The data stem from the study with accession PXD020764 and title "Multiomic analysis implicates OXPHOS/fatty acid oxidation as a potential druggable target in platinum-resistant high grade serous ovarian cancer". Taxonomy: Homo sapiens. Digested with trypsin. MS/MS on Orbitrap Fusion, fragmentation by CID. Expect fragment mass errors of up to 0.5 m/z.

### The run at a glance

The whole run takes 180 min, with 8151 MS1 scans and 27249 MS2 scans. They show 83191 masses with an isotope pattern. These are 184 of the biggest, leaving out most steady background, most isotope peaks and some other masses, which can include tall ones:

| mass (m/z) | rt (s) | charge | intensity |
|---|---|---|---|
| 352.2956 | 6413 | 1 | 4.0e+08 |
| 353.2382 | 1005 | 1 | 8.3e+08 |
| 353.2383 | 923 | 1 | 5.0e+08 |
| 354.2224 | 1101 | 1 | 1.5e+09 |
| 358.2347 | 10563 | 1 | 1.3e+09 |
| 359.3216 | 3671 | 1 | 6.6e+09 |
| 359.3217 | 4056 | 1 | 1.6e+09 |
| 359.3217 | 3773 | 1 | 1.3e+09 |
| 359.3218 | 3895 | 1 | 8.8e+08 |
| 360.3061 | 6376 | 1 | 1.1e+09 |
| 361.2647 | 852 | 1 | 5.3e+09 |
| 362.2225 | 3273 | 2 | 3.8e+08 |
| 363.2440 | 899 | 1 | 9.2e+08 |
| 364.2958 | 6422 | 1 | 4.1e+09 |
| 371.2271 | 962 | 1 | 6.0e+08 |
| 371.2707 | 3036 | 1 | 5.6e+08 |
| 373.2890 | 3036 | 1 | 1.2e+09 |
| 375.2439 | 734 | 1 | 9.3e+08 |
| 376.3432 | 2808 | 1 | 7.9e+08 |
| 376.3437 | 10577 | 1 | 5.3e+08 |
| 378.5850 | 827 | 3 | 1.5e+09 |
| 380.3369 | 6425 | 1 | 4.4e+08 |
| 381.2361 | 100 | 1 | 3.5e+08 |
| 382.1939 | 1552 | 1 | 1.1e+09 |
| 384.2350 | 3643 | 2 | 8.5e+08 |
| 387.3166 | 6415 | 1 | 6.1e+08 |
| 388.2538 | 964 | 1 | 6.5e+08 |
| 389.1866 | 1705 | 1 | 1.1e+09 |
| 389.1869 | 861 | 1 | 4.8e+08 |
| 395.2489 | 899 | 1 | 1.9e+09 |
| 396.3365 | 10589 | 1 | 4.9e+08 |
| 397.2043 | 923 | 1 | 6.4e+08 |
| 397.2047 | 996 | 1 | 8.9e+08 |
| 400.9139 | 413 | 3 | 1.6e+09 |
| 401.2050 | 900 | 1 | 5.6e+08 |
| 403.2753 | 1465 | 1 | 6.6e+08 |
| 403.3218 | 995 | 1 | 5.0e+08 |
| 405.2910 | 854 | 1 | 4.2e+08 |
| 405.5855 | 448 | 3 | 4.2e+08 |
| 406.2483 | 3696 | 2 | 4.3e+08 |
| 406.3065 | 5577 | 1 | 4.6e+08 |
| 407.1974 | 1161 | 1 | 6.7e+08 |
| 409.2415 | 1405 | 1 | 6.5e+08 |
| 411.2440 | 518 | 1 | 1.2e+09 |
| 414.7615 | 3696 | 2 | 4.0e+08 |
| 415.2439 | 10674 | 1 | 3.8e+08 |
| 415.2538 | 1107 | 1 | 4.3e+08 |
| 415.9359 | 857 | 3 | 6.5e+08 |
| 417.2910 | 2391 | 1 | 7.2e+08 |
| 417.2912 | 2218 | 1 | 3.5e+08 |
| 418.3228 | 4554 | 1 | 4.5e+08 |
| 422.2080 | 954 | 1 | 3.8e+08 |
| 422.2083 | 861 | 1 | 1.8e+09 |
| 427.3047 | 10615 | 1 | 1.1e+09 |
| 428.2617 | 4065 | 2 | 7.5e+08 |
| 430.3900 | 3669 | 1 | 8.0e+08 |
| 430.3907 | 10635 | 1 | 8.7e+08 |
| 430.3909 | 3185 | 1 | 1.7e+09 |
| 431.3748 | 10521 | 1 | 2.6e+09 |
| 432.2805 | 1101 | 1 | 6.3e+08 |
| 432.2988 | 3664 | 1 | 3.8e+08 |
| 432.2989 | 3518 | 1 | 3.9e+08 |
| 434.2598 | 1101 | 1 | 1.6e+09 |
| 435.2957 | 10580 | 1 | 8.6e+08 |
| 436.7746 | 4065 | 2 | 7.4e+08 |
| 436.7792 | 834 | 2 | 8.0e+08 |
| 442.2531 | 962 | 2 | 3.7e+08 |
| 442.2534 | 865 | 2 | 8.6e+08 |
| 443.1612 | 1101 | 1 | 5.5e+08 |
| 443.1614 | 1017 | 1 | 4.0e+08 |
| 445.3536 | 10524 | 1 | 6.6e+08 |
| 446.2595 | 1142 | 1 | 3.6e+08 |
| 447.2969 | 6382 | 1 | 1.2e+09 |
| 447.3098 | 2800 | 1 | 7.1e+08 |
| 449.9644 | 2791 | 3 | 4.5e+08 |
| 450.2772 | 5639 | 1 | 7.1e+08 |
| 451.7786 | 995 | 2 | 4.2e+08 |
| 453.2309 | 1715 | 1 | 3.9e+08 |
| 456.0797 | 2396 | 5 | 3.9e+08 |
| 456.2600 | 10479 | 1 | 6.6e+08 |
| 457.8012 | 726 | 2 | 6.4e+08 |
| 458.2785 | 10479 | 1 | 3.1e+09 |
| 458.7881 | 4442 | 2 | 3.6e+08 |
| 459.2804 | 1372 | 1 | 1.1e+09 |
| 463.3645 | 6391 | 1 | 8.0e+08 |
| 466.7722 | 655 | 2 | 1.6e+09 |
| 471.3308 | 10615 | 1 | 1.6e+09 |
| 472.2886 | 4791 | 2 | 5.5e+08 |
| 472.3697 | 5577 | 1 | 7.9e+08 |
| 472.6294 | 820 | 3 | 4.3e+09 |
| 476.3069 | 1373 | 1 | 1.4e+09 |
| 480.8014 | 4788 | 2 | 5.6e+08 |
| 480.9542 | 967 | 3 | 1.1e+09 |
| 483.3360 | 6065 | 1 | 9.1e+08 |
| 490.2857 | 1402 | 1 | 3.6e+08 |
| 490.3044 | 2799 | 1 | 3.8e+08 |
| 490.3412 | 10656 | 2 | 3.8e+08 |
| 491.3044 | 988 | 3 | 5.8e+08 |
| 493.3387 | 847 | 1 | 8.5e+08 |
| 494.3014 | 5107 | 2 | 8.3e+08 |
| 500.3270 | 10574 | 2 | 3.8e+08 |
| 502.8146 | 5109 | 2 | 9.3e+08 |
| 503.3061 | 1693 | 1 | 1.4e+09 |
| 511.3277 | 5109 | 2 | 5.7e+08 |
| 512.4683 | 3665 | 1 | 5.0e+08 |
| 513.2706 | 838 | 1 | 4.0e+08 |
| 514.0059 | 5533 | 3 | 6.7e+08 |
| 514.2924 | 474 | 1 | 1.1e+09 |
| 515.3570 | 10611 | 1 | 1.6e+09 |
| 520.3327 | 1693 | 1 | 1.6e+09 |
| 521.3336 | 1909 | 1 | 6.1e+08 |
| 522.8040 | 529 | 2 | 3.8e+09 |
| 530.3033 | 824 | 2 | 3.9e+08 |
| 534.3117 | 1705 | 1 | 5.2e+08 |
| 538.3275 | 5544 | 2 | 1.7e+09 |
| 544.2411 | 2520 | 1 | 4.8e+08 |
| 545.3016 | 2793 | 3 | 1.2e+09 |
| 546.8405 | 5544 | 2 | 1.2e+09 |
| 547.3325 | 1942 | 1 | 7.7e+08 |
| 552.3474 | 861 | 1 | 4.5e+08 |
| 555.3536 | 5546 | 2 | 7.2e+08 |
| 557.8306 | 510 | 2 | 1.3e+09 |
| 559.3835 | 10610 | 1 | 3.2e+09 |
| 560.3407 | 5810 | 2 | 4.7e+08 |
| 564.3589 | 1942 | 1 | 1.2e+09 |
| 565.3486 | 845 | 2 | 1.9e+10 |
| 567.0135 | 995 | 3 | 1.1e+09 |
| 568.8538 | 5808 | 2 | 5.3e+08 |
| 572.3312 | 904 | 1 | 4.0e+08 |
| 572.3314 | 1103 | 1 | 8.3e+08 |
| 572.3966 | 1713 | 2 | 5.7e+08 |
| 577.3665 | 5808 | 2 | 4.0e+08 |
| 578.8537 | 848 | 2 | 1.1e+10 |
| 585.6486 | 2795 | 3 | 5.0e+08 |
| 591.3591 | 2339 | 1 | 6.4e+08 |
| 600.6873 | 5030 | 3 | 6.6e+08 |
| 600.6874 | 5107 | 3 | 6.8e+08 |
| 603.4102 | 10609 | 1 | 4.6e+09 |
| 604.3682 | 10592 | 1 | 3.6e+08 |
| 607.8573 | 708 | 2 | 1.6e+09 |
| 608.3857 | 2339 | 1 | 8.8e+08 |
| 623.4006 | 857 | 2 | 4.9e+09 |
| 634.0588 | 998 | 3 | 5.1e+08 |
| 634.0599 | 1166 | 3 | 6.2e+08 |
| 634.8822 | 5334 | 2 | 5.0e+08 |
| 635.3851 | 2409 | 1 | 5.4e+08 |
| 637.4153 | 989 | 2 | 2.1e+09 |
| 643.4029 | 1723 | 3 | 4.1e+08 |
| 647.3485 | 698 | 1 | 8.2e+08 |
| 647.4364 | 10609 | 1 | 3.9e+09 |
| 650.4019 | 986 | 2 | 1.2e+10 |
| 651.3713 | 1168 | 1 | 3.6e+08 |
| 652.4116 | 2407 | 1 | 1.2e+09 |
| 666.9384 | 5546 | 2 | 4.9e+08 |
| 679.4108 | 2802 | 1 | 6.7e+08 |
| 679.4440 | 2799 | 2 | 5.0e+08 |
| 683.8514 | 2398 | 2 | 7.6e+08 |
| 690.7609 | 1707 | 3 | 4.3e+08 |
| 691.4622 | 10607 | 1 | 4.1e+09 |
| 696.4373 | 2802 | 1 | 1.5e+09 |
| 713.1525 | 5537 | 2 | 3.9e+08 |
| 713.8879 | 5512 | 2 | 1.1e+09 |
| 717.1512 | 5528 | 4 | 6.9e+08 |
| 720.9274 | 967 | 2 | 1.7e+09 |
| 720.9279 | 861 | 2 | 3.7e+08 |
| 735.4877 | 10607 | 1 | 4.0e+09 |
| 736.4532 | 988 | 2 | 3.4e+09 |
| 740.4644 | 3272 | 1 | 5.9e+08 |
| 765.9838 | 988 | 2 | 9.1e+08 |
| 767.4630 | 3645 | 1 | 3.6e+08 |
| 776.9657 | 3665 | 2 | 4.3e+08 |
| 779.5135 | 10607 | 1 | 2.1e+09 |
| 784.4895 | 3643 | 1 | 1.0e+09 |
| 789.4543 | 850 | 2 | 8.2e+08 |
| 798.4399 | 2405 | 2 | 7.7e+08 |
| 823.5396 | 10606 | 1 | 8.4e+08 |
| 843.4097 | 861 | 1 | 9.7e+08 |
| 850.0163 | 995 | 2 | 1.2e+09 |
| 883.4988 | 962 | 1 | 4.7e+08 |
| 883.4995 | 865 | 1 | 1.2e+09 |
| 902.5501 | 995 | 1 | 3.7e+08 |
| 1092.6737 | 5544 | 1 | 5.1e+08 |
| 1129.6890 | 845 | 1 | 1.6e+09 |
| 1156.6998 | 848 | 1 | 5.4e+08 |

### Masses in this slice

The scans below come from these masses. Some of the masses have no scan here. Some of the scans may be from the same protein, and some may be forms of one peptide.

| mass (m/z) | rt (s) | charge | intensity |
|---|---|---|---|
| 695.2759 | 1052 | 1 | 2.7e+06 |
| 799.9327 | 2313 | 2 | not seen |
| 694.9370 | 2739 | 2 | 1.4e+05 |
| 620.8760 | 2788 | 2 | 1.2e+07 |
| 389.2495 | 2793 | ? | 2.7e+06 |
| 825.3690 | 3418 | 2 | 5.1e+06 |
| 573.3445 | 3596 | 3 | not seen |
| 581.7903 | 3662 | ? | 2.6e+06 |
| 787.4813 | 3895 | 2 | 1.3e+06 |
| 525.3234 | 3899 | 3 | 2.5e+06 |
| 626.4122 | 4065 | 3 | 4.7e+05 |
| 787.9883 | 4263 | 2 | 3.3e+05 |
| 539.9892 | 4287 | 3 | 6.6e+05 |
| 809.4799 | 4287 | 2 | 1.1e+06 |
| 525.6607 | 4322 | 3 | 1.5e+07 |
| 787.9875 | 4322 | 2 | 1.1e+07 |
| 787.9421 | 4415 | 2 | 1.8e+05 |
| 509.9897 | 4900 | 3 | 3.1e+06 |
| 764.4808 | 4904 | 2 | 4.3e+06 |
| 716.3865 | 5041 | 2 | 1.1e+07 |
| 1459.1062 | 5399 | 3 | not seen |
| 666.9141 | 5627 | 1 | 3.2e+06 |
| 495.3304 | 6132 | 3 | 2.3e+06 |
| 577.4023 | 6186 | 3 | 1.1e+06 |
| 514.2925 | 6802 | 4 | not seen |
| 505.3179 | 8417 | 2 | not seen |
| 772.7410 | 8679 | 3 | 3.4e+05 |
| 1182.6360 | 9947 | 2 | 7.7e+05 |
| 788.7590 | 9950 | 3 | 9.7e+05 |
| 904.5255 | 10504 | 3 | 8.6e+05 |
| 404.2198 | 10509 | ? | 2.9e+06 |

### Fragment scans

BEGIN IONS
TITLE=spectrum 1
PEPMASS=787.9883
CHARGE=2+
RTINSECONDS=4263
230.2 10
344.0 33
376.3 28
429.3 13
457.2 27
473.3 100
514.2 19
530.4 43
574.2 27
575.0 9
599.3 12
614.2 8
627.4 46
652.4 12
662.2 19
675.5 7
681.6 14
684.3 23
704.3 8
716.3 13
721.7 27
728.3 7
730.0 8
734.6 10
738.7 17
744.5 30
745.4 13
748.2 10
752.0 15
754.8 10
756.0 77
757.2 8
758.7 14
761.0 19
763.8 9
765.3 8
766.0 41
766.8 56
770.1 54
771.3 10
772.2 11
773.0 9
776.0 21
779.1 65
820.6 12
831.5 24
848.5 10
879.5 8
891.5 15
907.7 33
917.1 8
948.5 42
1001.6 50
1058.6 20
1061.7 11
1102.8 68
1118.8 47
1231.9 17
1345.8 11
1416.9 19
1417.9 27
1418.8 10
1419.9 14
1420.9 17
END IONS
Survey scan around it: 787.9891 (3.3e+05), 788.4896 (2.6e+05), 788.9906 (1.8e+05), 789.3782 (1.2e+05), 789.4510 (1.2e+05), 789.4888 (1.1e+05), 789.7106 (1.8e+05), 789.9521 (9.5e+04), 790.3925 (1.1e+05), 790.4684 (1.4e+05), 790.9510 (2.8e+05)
Top candidate: (tmt)-NIGLGFK(ac)TPK(tmt)
Confidence: very high, 99%
Ion assignments:
376.3 y(1)
473.3 y(2)
744.5 y(4)
891.5 y(5)
948.5 y(6)
1061.7 y(7)
1118.8 y(8)
1231.9 y(9)
344.0 b(1)
457.2 b(2)
514.2 b(3)
627.4 b(4)
684.3 b(5)
831.5 b(6)
1001.6 b(7)
1102.8 b(8)
429.3 a(2)
599.3 a(4)
779.1 p-H2O 2+
745.4 y(4) isotope

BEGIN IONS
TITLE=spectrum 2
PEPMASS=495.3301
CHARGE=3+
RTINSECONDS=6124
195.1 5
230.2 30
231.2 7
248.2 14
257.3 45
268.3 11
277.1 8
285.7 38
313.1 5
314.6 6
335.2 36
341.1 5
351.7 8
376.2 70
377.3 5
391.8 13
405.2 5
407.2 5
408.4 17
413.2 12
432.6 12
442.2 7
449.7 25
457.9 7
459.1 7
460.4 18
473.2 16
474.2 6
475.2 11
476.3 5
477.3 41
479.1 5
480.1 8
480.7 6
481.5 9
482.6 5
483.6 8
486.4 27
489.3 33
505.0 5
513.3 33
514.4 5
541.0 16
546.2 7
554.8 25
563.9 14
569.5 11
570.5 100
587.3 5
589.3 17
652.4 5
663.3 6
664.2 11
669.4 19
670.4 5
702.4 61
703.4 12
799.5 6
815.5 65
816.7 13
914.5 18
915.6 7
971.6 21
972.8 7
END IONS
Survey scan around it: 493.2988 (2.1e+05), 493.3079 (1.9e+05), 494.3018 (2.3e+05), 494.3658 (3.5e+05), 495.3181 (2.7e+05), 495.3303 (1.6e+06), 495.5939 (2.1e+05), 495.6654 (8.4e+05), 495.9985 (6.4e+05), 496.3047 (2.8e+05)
Top candidate: (tmt)-VIFLLVGHK(tmt)
Confidence: high, 85%
Alternative assignments: something unlisted - very low, 15%
Ion assignments:
376.2 y(1)
513.3 y(2)
257.3 y(2) 2+
570.5 y(3)
285.7 y(3) 2+
669.4 y(4)
335.2 y(4) 2+
391.8 y(5) 2+
442.2 b(2)
589.3 b(3)
702.4 b(4)
351.7 b(4) 2+
815.5 b(5)
408.4 b(5) 2+
914.5 b(6)
457.9 b(6) 2+
971.6 b(7)
486.4 b(7) 2+
554.8 b(8) 2+
477.3 b(7)-H2O 2+
489.3 p-H2O 3+
377.3 y(1) isotope
514.4 y(2) isotope
670.4 y(4) isotope
703.4 b(4) isotope
816.7 b(5) isotope
915.6 b(6) isotope
972.8 b(7) isotope

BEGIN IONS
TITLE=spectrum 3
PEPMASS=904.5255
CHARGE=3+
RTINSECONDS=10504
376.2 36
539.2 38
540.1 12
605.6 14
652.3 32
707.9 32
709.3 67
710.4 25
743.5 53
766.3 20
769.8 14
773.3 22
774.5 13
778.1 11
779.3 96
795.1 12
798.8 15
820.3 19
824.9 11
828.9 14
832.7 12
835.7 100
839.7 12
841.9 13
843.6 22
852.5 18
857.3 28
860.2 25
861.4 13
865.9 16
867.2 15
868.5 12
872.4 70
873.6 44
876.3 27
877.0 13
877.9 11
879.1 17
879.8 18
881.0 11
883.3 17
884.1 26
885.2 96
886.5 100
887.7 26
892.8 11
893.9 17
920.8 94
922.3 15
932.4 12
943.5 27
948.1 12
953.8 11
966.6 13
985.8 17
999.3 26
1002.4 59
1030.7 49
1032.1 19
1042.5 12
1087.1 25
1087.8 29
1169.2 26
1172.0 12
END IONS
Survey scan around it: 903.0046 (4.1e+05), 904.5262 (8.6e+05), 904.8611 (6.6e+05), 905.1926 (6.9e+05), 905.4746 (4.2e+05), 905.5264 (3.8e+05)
Top candidate: (tmt)-EAPFVPVGIAGFAAIVAYGLYK(tmt)
Confidence: high, 90%
Ion assignments:
376.2 y(1)
539.2 y(2)
652.3 y(3)
709.3 y(4)
872.4 y(5)
943.5 y(6)
1042.5 y(7)
843.6 y(14) 2+
773.3 b(5)
707.9 b(12) 2+
743.5 b(13) 2+
779.3 b(14) 2+
835.7 b(15) 2+
885.2 b(16) 2+
920.8 b(17) 2+
1002.4 b(18) 2+
1030.7 b(19) 2+
1087.1 b(20) 2+
540.1 y(2) isotope
710.4 y(4) isotope
873.6 y(5) isotope

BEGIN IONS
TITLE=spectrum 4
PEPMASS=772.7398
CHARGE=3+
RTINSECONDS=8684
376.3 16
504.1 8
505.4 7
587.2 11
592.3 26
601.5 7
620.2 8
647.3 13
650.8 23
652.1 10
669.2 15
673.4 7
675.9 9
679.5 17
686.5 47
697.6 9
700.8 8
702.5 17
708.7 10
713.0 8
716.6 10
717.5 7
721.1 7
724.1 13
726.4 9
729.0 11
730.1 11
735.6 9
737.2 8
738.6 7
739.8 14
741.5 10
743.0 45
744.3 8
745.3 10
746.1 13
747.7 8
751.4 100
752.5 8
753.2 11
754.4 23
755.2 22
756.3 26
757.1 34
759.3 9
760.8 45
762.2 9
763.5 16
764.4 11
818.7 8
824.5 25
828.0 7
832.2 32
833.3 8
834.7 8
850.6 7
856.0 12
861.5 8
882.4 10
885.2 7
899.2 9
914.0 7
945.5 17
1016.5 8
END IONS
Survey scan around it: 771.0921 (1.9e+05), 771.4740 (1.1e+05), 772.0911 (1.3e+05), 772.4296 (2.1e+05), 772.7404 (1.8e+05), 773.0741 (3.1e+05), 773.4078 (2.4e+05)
Top candidate: (tmt)-AGPLAGGVTTFVALYDYESR
Confidence: high, 90%
Ion assignments:
669.2 y(5)
832.2 y(6)
945.5 y(7)
1016.5 y(8)
601.5 b(11) 2+
650.8 b(12) 2+
686.5 b(13) 2+
743.0 b(14) 2+
673.4 y(11)-H2O 2+
824.5 b(15) 2+ or a(8)
833.3 y(6) isotope

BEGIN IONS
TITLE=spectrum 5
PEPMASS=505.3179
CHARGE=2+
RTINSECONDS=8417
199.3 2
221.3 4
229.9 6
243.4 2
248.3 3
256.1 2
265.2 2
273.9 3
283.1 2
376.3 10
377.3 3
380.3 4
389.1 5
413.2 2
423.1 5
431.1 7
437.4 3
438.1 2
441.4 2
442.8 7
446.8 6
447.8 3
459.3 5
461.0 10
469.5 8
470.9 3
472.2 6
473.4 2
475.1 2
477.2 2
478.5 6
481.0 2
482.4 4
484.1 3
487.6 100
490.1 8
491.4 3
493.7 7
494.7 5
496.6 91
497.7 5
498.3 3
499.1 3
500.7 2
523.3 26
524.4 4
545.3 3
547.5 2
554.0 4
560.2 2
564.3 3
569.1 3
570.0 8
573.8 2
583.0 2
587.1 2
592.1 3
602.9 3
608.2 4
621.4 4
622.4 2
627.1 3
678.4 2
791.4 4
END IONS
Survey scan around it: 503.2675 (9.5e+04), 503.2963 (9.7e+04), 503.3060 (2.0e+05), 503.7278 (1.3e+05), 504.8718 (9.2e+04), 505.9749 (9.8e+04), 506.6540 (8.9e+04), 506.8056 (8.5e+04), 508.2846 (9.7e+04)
Top candidate: unidentified

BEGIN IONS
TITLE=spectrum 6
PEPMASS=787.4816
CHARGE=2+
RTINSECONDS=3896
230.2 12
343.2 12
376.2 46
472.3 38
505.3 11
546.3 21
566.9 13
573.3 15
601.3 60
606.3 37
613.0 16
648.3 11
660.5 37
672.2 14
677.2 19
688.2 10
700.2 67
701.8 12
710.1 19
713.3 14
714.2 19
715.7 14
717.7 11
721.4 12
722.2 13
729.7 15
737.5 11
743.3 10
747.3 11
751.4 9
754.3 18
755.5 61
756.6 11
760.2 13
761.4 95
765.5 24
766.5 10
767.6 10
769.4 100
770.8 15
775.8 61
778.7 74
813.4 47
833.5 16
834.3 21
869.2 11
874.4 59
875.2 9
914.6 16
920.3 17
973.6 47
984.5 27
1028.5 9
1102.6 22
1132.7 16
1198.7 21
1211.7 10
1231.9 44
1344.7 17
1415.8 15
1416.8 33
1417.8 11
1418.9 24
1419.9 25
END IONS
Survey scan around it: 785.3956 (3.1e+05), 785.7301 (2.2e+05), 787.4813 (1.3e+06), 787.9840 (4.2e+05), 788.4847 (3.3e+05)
Top candidate: (tmt)-LEEVLTNK(ac)K(tmt)
Confidence: very high, 99%
Ion assignments:
376.2 y(1)
546.3 y(2)
660.5 y(3)
761.4 y(4)
874.4 y(5)
973.6 y(6)
1102.6 y(7)
1231.9 y(8)
343.2 b(1)
472.3 b(2)
601.3 b(3)
813.4 b(5)
914.6 b(6)
1028.5 b(7)
1198.7 b(8)
573.3 a(3)
778.7 p-H2O 2+

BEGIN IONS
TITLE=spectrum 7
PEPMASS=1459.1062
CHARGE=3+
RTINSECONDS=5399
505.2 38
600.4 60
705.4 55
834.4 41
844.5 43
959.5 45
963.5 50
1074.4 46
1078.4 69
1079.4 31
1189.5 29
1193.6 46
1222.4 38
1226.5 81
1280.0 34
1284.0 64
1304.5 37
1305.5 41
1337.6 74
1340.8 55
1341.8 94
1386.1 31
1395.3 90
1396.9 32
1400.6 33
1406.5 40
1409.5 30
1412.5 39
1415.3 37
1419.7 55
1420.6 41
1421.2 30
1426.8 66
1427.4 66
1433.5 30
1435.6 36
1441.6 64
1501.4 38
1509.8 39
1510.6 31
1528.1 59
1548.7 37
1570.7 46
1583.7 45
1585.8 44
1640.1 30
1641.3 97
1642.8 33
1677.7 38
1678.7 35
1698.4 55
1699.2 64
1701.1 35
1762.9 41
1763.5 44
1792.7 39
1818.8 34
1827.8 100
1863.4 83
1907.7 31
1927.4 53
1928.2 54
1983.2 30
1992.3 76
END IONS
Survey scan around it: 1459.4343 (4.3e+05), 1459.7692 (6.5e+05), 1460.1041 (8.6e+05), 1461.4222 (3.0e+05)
Top candidate: (tmt)-DALSVVFEVMMQEAFEVPSTQLLSLYVLFHC(cam)LAK(tmt) at M+2
Confidence: very low, 30%
Alternative assignments: (tmt)-SK(tmt)GPAVGIDLGTTYSC(cam)VGVFQHGK(tmt)VEIIANDQGNR - very low, 15%; (tmt)-DALSVVFEVMMQ(deam)EAFEVPSTQLLSLYVLFHC(cam)LAK(tmt) at M+1 - very low, 10%; (tmt)-DALSVVFEVMMQEAFEVPSTQ(deam)LLSLYVLFHC(cam)LAK(tmt) at M+1 - very low, 10%; something unlisted - very low, 35%
Ion assignments for the leading candidate:
1642.8 y(26) 2+
1189.5 b(9)
1078.4 b(17) 2+
1441.6 b(24) 2+
1827.8 b(30) 2+
1907.7 b(31) 2+
1433.5 b(11)-H2O

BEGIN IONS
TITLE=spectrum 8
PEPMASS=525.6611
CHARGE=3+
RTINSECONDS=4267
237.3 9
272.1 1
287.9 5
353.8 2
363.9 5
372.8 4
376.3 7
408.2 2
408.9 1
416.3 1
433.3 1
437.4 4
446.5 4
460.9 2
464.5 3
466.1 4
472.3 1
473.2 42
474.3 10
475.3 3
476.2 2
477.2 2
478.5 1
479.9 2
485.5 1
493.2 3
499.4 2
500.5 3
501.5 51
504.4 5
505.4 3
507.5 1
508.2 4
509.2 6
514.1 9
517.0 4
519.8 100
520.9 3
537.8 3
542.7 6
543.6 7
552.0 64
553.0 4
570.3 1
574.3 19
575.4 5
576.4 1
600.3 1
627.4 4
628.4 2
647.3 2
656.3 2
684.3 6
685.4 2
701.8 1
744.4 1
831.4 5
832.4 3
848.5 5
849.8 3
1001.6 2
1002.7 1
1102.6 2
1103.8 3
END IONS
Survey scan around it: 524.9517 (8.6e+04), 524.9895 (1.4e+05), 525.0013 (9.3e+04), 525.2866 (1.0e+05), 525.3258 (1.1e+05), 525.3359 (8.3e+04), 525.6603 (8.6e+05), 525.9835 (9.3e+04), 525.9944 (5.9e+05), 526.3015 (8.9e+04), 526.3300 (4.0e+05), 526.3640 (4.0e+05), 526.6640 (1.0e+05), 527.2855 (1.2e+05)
The same neutral mass as scan 1, at another charge and at about the same time. Recurring here: scan 1's b(3), b(4), b(5), b(6), b(7), b(8), y(1) and y(2).
Top candidate: (tmt)-NIGLGFK(ac)TPK(tmt)
Confidence: very high, 99%
Ion assignments:
376.3 y(1)
473.2 y(2)
237.3 y(2) 2+
574.3 y(3)
514.1 b(3)
627.4 b(4)
684.3 b(5)
831.4 b(6)
1001.6 b(7)
501.5 b(7) 2+
1102.6 b(8)
552.0 b(8) 2+
519.8 p-H2O 3+
474.3 y(2) isotope
575.4 y(3) isotope
628.4 b(4) isotope
685.4 b(5) isotope
832.4 b(6) isotope
1002.7 b(7) isotope

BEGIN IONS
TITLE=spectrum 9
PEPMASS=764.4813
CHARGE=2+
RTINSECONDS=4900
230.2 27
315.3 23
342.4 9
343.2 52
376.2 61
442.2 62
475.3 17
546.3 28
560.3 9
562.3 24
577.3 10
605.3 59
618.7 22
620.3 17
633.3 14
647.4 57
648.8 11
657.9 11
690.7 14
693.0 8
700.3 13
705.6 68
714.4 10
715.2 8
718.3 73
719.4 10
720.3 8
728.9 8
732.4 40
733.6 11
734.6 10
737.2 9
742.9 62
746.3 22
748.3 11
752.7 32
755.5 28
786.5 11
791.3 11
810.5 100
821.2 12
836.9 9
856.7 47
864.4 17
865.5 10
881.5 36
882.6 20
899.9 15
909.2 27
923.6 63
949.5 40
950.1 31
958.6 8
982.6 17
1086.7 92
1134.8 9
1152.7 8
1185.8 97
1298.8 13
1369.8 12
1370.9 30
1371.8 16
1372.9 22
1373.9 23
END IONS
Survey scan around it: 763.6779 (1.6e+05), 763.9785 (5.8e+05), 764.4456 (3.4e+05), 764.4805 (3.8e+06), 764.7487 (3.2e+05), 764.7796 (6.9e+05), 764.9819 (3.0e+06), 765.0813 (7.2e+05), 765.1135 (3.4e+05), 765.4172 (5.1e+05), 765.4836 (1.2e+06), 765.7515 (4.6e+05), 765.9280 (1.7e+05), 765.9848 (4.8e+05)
Top candidate: (tmt)-IVYLYTK(ac)K(tmt)
Confidence: very high, 99%
Ion assignments:
376.2 y(1)
546.3 y(2)
647.4 y(3)
810.5 y(4)
923.6 y(5)
1086.7 y(6)
1185.8 y(7)
343.2 b(1)
442.2 b(2)
605.3 b(3)
718.3 b(4)
881.5 b(5)
982.6 b(6)
1152.7 b(7)
1134.8 b(7)-H2O
315.3 a(1)
577.3 a(3)
755.5 p-H2O 2+
719.4 b(4) isotope
882.6 b(5) isotope

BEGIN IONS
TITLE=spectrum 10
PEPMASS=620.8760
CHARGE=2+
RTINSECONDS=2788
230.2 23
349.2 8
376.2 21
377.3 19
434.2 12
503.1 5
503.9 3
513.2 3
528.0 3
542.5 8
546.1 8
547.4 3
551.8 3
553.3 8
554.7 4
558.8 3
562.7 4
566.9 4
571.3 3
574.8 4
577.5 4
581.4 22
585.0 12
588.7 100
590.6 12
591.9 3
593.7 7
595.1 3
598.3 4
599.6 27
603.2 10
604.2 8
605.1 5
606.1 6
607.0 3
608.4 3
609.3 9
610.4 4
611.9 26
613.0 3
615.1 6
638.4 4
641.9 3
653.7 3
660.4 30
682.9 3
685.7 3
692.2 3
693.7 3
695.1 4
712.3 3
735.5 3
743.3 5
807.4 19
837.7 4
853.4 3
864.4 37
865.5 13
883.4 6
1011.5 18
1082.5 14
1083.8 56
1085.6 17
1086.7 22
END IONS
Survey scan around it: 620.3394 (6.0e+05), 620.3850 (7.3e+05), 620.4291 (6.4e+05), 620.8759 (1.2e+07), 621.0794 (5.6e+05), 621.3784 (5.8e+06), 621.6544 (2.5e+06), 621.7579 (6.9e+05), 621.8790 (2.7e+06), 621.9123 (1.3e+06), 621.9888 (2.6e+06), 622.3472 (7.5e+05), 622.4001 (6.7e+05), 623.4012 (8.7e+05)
Top candidate: (tmt)-FGFGGK(ac)K(tmt)
Confidence: very high, 99%
Ion assignments:
376.2 y(1)
603.2 y(3)
660.4 y(4)
807.4 y(5)
864.4 y(6)
434.2 b(2)
581.4 b(3)
638.4 b(4)
349.2 a(1)
553.3 a(3)
611.9 p-H2O 2+

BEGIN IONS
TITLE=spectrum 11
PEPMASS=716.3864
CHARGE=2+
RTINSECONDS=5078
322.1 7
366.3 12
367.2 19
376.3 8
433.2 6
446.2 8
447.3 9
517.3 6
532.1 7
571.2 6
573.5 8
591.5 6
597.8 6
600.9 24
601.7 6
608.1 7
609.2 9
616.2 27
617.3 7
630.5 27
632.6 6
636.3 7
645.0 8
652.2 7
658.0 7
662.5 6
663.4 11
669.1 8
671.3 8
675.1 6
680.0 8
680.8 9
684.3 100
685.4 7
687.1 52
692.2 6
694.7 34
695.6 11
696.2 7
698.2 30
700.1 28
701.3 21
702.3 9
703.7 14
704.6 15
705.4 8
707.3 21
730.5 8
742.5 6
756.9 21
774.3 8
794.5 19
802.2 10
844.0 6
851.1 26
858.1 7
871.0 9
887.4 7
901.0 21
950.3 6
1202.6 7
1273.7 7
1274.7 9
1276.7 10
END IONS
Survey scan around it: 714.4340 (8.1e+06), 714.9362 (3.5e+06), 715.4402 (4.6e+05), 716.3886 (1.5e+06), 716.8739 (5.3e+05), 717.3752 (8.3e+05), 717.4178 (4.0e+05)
Top candidate: no confident match

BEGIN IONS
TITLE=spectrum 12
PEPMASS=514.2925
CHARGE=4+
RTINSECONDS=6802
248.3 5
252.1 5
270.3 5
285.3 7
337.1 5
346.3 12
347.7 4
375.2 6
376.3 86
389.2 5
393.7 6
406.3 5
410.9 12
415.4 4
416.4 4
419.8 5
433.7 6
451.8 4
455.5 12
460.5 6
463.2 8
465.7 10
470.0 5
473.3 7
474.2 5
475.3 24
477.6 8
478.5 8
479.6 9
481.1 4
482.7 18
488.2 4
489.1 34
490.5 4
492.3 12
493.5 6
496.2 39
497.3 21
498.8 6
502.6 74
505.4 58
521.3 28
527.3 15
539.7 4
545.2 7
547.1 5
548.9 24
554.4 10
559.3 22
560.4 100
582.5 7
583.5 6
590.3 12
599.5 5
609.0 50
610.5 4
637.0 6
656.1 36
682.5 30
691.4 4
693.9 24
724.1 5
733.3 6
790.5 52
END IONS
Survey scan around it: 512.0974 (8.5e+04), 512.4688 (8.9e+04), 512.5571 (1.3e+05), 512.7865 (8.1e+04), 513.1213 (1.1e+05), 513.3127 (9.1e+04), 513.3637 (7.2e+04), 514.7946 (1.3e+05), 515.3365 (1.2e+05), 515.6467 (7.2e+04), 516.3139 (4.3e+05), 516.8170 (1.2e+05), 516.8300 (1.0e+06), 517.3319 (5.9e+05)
Top candidate: (tmt)-GTHFNFAIVFTDVK(tmt)
Confidence: very high, 99%
Ion assignments:
376.3 y(1)
475.3 y(2)
590.3 y(3)
691.4 y(4)
346.3 y(4) 2+
502.6 b(7) 2+
559.3 b(8) 2+
609.0 b(9) 2+
682.5 b(10) 2+
790.5 b(12) 2+

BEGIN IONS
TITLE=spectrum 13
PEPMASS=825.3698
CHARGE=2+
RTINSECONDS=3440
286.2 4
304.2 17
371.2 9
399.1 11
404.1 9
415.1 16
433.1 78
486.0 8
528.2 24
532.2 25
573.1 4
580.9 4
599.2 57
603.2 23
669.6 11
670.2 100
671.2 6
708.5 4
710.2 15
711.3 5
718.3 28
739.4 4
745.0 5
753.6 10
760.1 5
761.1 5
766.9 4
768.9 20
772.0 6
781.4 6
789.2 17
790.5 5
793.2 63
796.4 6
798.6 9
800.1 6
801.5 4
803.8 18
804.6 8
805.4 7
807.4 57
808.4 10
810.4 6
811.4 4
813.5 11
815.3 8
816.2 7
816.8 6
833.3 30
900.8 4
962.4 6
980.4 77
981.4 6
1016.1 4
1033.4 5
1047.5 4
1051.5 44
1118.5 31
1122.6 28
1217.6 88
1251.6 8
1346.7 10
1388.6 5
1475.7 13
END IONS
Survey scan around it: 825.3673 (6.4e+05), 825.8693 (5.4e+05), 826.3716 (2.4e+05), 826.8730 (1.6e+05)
Top candidate: (ac)-ADK(ac)EAAFDDAVEER
Confidence: very high, 99%
Ion assignments:
304.2 y(2)
433.1 y(3)
532.2 y(4)
603.2 y(5)
718.3 y(6)
833.3 y(7)
980.4 y(8)
1051.5 y(9)
1122.6 y(10)
1251.6 y(11)
768.9 y(13) 2+
399.1 b(3)
528.2 b(4)
599.2 b(5)
670.2 b(6)
1047.5 b(9)
1118.5 b(10)
1217.6 b(11)
1346.7 b(12)
1475.7 b(13)
286.2 y(2)-H2O
415.1 y(3)-H2O
815.3 y(7)-H2O
962.4 y(8)-H2O
1033.4 y(9)-H2O
371.2 a(3)
671.2 b(6) isotope
981.4 y(8) isotope

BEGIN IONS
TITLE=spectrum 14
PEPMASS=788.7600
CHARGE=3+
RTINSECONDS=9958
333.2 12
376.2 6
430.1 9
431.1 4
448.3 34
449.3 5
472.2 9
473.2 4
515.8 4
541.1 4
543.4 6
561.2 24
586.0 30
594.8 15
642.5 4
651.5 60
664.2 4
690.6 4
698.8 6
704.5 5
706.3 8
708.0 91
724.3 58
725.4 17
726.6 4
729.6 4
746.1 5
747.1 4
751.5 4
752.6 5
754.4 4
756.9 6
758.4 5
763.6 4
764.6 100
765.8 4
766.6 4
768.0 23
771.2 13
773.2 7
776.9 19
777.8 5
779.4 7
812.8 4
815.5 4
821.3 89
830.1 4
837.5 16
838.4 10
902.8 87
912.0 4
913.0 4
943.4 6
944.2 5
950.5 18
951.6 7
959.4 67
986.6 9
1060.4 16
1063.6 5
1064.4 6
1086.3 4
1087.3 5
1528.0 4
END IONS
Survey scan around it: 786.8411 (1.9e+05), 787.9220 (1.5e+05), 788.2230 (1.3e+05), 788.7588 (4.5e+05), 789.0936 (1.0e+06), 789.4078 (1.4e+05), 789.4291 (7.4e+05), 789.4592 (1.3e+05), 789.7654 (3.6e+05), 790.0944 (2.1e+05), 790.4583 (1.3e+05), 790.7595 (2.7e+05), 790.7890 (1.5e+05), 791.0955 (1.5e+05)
Top candidate: (tmt)-DQANDGLSSALLILYLDSAR
Confidence: very high, 99%
Ion assignments:
333.2 y(3)
448.3 y(4)
561.2 y(5)
724.3 y(6)
837.5 y(7)
950.5 y(8)
1063.6 y(9)
768.0 y(14) 2+
943.4 b(7)
472.2 b(7) 2+
594.8 b(10) 2+
651.5 b(11) 2+
708.0 b(12) 2+
764.6 b(13) 2+
821.3 b(14) 2+
902.8 b(15) 2+
959.4 b(16) 2+
1060.4 b(18) 2+
543.4 y(5)-H2O
706.3 y(6)-H2O
586.0 b(10)-H2O 2+
642.5 b(11)-H2O 2+
449.3 y(4) isotope
725.4 y(6) isotope
838.4 y(7) isotope
951.6 y(8) isotope

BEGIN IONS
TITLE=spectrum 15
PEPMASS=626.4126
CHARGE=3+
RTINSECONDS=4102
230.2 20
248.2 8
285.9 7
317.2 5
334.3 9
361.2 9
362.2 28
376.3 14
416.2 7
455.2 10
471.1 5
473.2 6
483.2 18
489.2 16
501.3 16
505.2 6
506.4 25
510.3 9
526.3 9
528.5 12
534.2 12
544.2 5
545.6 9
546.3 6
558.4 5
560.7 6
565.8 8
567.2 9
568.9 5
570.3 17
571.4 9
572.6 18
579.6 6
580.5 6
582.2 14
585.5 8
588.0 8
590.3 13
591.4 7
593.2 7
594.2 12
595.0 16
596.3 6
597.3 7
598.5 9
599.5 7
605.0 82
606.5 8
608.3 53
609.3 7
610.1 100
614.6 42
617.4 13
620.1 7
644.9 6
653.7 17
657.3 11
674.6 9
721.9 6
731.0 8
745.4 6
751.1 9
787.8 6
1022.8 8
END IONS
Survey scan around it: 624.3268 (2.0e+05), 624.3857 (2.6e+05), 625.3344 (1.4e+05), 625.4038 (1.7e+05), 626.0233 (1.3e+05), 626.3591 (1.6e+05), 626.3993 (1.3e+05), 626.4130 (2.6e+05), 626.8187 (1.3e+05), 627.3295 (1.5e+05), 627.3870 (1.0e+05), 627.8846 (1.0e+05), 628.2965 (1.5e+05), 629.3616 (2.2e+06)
Top candidate: unknown

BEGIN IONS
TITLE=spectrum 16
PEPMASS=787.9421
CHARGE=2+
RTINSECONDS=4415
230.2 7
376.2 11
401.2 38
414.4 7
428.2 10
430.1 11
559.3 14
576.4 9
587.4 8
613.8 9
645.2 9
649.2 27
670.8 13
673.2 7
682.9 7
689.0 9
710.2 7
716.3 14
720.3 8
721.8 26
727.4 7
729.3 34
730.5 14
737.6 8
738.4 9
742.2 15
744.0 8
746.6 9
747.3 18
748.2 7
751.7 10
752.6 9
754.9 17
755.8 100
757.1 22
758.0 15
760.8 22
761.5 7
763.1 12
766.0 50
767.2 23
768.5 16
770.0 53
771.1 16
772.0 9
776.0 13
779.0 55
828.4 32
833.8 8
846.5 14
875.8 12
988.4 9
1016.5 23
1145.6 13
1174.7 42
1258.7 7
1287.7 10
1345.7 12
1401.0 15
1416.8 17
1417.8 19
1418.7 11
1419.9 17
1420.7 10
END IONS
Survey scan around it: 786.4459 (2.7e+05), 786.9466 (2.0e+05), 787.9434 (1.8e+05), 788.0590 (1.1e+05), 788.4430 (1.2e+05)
Top candidate: (tmt)-SLEK(ac)VC(cam)ADLIR
Confidence: very high, 99%
Ion assignments:
401.2 y(3)
587.4 y(5)
747.3 y(6)
846.5 y(7)
1016.5 y(8)
1145.6 y(9)
1258.7 y(10)
430.1 b(2)
559.3 b(3)
729.3 b(4)
828.4 b(5)
988.4 b(6)
1174.7 b(8)
1287.7 b(9)
779.0 p-H2O 2+
730.5 b(4) isotope
748.2 y(6) isotope

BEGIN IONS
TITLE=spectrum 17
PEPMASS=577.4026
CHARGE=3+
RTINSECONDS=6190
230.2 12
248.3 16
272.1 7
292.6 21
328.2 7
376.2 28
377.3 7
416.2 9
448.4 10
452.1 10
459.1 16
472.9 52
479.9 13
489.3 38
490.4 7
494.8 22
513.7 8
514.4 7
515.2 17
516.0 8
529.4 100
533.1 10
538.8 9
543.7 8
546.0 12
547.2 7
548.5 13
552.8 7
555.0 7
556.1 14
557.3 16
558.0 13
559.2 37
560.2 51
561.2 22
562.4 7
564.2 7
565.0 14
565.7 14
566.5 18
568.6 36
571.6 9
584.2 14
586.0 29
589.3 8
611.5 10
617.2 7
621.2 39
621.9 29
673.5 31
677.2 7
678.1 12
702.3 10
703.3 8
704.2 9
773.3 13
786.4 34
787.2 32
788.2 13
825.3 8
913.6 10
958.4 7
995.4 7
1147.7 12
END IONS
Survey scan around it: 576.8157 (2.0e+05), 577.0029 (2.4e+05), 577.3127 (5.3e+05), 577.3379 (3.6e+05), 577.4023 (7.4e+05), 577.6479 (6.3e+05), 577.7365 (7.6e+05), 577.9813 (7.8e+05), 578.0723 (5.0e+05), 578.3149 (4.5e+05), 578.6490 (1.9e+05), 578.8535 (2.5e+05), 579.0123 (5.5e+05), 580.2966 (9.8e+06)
Top candidate: (tmt)-K(tmt)PFLLLAIK(tmt)
Confidence: very high, 99%
Ion assignments:
376.2 y(1)
489.3 y(2)
560.2 y(3)
673.5 y(4)
786.4 y(5)
416.2 b(3) 2+
472.9 b(4) 2+
529.4 b(5) 2+
586.0 b(6) 2+
621.2 b(7) 2+
678.1 b(8) 2+
328.2 y(4)-H2O 2+
559.2 a(1)
571.6 p-H2O 3+
377.3 y(1) isotope
490.4 y(2) isotope
561.2 y(3) isotope

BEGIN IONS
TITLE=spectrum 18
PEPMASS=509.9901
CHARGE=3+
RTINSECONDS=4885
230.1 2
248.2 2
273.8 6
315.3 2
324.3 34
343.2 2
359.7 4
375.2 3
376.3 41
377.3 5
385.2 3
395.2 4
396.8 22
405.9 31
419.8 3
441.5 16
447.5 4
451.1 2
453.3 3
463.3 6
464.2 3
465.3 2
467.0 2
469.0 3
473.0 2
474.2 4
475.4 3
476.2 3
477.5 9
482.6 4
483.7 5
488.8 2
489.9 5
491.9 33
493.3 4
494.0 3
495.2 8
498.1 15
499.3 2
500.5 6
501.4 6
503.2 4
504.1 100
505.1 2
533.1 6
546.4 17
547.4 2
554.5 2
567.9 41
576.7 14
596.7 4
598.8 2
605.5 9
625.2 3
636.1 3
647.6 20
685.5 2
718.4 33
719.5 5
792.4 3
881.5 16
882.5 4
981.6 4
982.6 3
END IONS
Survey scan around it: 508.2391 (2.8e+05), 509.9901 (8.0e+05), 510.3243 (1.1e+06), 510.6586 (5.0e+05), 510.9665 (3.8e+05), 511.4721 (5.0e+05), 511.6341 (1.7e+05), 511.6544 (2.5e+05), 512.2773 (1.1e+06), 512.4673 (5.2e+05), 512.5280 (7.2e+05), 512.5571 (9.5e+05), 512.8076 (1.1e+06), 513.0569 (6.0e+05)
Same neutral mass as scan 9, at another charge and at about the same time. Recurring here: scan 9's b(1), b(3), b(4), b(5), y(1), y(2) and y(3).
Top candidate: (tmt)-IVYLYTK(ac)K(tmt)
Confidence: very high, 99%
Ion assignments:
376.3 y(1)
546.4 y(2)
647.6 y(3)
324.3 y(3) 2+
405.9 y(4) 2+
343.2 b(1)
605.5 b(3)
718.4 b(4)
359.7 b(4) 2+
881.5 b(5)
441.5 b(5) 2+
491.9 b(6) 2+
576.7 b(7) 2+
396.8 y(4)-H2O 2+
567.9 b(7)-H2O 2+
315.3 a(1)
504.1 p-H2O 3+
377.3 y(1) isotope
547.4 y(2) isotope
719.5 b(4) isotope
882.5 b(5) isotope

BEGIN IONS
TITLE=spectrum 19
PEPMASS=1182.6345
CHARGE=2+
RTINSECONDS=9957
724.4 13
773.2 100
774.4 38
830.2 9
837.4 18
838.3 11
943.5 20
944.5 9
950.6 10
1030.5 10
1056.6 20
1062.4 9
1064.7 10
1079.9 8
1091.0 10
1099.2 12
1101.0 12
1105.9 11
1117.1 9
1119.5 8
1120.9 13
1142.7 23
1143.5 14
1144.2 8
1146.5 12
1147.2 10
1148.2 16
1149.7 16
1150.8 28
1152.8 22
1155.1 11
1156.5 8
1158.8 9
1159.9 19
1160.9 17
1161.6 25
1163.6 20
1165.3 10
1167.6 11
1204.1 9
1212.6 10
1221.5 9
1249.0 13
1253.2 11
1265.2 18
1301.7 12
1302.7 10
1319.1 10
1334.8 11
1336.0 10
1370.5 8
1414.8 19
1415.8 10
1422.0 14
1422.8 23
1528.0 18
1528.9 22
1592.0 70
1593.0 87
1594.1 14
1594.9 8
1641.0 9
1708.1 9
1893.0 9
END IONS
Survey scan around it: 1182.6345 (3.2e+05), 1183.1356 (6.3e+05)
Same neutral mass as scan 14, in a different charge state and at about the same time. Recurring here: that scan's b(7), y(6), y(7) and y(8).
Top candidate: (tmt)-DQANDGLSSALLILYLDSAR
Confidence: high, 90%
Ion assignments:
724.4 y(6)
837.4 y(7)
950.6 y(8)
1334.8 y(12)
1422.0 y(13)
1592.0 y(15)
773.2 b(5)
943.5 b(7)
1030.5 b(8)
1301.7 b(11)
1414.8 b(12)
1528.0 b(13)
1641.0 b(14)
774.4 b(5) isotope
838.3 y(7) isotope
944.5 b(7) isotope
1302.7 b(11) isotope
1415.8 b(12) isotope

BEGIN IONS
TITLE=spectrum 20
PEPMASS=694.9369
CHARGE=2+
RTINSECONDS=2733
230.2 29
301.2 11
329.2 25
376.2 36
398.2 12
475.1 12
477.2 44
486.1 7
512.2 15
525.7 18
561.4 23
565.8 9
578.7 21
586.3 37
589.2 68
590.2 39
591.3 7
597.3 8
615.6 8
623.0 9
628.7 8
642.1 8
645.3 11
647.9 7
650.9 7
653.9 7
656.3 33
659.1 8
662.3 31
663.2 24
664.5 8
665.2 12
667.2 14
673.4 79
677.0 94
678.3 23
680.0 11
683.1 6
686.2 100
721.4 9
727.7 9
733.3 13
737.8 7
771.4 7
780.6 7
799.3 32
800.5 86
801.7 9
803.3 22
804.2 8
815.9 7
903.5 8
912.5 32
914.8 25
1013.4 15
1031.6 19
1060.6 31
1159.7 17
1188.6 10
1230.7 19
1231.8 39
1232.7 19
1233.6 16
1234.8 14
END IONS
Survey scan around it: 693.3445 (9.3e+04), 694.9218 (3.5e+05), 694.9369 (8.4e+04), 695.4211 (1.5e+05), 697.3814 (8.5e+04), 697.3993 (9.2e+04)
Top candidate: (tmt)-QGAK(ac)FPIK(tmt)
Confidence: very high, 98%
Ion assignments:
376.2 y(1)
586.3 y(3)
733.3 y(4)
903.5 y(5)
1031.6 y(7)
486.1 b(3)
656.3 b(4)
803.3 b(5)
1013.4 b(7)
398.2 b(2)-NH3
686.2 p-H2O 2+
804.2 b(5) isotope

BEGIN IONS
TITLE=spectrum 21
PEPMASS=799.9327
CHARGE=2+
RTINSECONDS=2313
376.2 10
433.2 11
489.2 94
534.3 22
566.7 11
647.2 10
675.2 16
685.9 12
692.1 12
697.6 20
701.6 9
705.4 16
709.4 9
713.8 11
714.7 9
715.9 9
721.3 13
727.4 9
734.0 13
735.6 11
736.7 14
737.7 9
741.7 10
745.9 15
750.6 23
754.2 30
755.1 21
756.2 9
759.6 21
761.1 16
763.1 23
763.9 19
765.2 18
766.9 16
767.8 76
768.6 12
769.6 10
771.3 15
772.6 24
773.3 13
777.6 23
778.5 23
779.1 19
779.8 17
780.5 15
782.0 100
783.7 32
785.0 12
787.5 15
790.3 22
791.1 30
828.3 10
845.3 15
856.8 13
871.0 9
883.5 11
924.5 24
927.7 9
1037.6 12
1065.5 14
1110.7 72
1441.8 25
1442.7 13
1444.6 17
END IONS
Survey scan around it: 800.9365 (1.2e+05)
Top candidate: (tmt)-SGDWK(ac)GYTGK(tmt)
Confidence: very high, 99%
Ion assignments:
376.2 y(1)
433.2 y(2)
534.3 y(3)
754.2 y(5)
924.5 y(6)
1110.7 y(7)
489.2 b(3)
675.2 b(4)
845.3 b(5)
1065.5 b(7)
791.1 p-H2O 2+

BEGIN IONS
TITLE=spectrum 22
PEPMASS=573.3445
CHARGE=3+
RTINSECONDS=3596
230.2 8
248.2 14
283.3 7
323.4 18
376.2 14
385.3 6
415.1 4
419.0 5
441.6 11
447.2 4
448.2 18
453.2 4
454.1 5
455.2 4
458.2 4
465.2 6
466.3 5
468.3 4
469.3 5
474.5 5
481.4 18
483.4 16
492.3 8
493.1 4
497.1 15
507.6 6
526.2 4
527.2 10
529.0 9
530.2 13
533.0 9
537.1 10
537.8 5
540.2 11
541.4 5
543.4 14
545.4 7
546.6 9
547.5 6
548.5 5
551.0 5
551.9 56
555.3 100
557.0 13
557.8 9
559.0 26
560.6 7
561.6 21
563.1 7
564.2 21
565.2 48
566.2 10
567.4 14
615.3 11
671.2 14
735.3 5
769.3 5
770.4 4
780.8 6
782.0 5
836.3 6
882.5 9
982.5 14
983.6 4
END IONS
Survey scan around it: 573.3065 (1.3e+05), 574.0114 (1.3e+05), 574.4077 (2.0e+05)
Top candidate: (tmt)-GTLNPGLTK(ac)PPVPR
Confidence: high, 90%
Ion assignments:
468.3 y(4)
565.2 y(5)
735.3 y(6)
419.0 y(7) 2+
551.9 y(10) 2+
615.3 b(4)
769.3 b(6)
882.5 b(7)
492.3 b(8) 2+
543.4 y(10)-H2O 2+
483.4 b(8)-H2O 2+ or b(3)-H2O
567.4 p-H2O 3+
566.2 y(5) isotope

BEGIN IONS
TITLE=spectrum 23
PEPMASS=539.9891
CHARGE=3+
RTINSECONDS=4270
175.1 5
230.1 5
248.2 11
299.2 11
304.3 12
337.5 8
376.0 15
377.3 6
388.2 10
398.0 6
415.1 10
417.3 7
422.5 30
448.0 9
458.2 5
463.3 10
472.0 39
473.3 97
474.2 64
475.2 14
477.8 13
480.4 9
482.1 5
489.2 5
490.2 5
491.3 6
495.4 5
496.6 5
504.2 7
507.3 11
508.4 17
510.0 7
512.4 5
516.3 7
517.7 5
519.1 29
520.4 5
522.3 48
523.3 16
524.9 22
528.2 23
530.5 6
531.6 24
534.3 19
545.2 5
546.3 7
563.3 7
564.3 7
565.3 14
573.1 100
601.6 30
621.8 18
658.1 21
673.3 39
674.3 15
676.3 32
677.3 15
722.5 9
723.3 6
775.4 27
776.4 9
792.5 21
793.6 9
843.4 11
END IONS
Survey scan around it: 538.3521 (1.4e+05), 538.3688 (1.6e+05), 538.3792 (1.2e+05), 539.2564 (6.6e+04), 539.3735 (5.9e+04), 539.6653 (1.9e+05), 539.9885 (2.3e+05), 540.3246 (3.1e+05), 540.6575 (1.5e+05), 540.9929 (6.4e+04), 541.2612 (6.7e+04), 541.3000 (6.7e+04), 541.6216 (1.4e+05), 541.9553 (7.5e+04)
Top candidate: (tmt)-YIGIVK(ac)QAGLER
Confidence: very high, 99%
Ion assignments:
175.1 y(1)
304.3 y(2)
417.3 y(3)
673.3 y(6)
337.5 y(6) 2+
843.4 y(7)
422.5 y(7) 2+
472.0 y(8) 2+
563.3 b(3)
676.3 b(4)
775.4 b(5)
473.3 b(6) 2+
573.1 b(8) 2+
601.6 b(9) 2+
658.1 b(10) 2+
722.5 b(11) 2+
534.3 p-H2O 3+
674.3 y(6) isotope
677.3 b(4) isotope
776.4 b(5) isotope

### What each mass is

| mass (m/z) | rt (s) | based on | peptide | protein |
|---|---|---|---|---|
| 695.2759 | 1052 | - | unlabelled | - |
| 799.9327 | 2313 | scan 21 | (tmt)-SGDWK(ac)GYTGK(tmt) | GPI |
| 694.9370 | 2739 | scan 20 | (tmt)-QGAK(ac)FPIK(tmt) | SRC (or a close relative) |
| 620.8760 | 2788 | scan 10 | (tmt)-FGFGGK(ac)K(tmt) | EBNA1BP2 |
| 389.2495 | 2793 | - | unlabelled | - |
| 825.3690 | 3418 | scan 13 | (ac)-ADK(ac)EAAFDDAVEER | RBBP4 |
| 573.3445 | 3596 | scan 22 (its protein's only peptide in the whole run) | (tmt)-GTLNPGLTK(ac)PPVPR | MAML1 (rests on one peptide) |
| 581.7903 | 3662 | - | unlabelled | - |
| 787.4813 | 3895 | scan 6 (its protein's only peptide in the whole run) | (tmt)-LEEVLTNK(ac)K(tmt) | GSTO1 (rests on one peptide) |
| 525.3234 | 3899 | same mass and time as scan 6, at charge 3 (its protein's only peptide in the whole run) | (tmt)-LEEVLTNK(ac)K(tmt) | GSTO1 (rests on one peptide) |
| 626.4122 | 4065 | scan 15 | unlabelled | - |
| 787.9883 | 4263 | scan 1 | (tmt)-NIGLGFK(ac)TPK(tmt) | RPS11 |
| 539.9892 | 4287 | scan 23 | (tmt)-YIGIVK(ac)QAGLER | HNRNPF |
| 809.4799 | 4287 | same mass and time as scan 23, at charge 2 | (tmt)-YIGIVK(ac)QAGLER | HNRNPF |
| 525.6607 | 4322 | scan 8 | (tmt)-NIGLGFK(ac)TPK(tmt) | RPS11 |
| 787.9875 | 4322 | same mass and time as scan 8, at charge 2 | (tmt)-NIGLGFK(ac)TPK(tmt) | RPS11 |
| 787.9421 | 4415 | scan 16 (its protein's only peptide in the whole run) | (tmt)-SLEK(ac)VC(cam)ADLIR | RPS20 (rests on one peptide) |
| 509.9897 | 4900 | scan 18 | (tmt)-IVYLYTK(ac)K(tmt) | RPL34 |
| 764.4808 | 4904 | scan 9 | (tmt)-IVYLYTK(ac)K(tmt) | RPL34 |
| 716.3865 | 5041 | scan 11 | unlabelled | - |
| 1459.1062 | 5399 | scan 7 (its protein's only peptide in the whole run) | (tmt)-DALSVVFEVMMQEAFEVPSTQLLSLYVLFHC(cam)LAK(tmt) at M+2 (only a guess) | MRPS27, if the peptide is right (rests on one peptide) |
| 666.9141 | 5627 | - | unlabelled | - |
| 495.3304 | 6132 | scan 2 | (tmt)-VIFLLVGHK(tmt) | - |
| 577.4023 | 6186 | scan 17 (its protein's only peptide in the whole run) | (tmt)-K(tmt)PFLLLAIK(tmt) | B3GNT2 (rests on one peptide) |
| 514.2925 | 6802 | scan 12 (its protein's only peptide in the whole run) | (tmt)-GTHFNFAIVFTDVK(tmt) | SAP18 (rests on one peptide) |
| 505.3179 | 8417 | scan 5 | unlabelled | - |
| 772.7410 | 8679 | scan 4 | (tmt)-AGPLAGGVTTFVALYDYESR | SRC |
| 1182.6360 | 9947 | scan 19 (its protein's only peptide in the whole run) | (tmt)-DQANDGLSSALLILYLDSAR | ESYT2 (rests on one peptide) |
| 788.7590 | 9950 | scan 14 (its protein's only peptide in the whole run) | (tmt)-DQANDGLSSALLILYLDSAR | ESYT2 (rests on one peptide) |
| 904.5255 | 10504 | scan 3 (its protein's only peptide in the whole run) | (tmt)-EAPFVPVGIAGFAAIVAYGLYK(tmt) | HIGD1A (rests on one peptide) |
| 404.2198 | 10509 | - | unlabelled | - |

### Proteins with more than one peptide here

- Scans 4 and 20: 2 peptides of Proto-oncogene tyrosine-protein kinase Src (SRC, P12931). These scans cover residues 79-98 and 423-430 of its 536 residues. 1 of the peptides could also come from a close relative.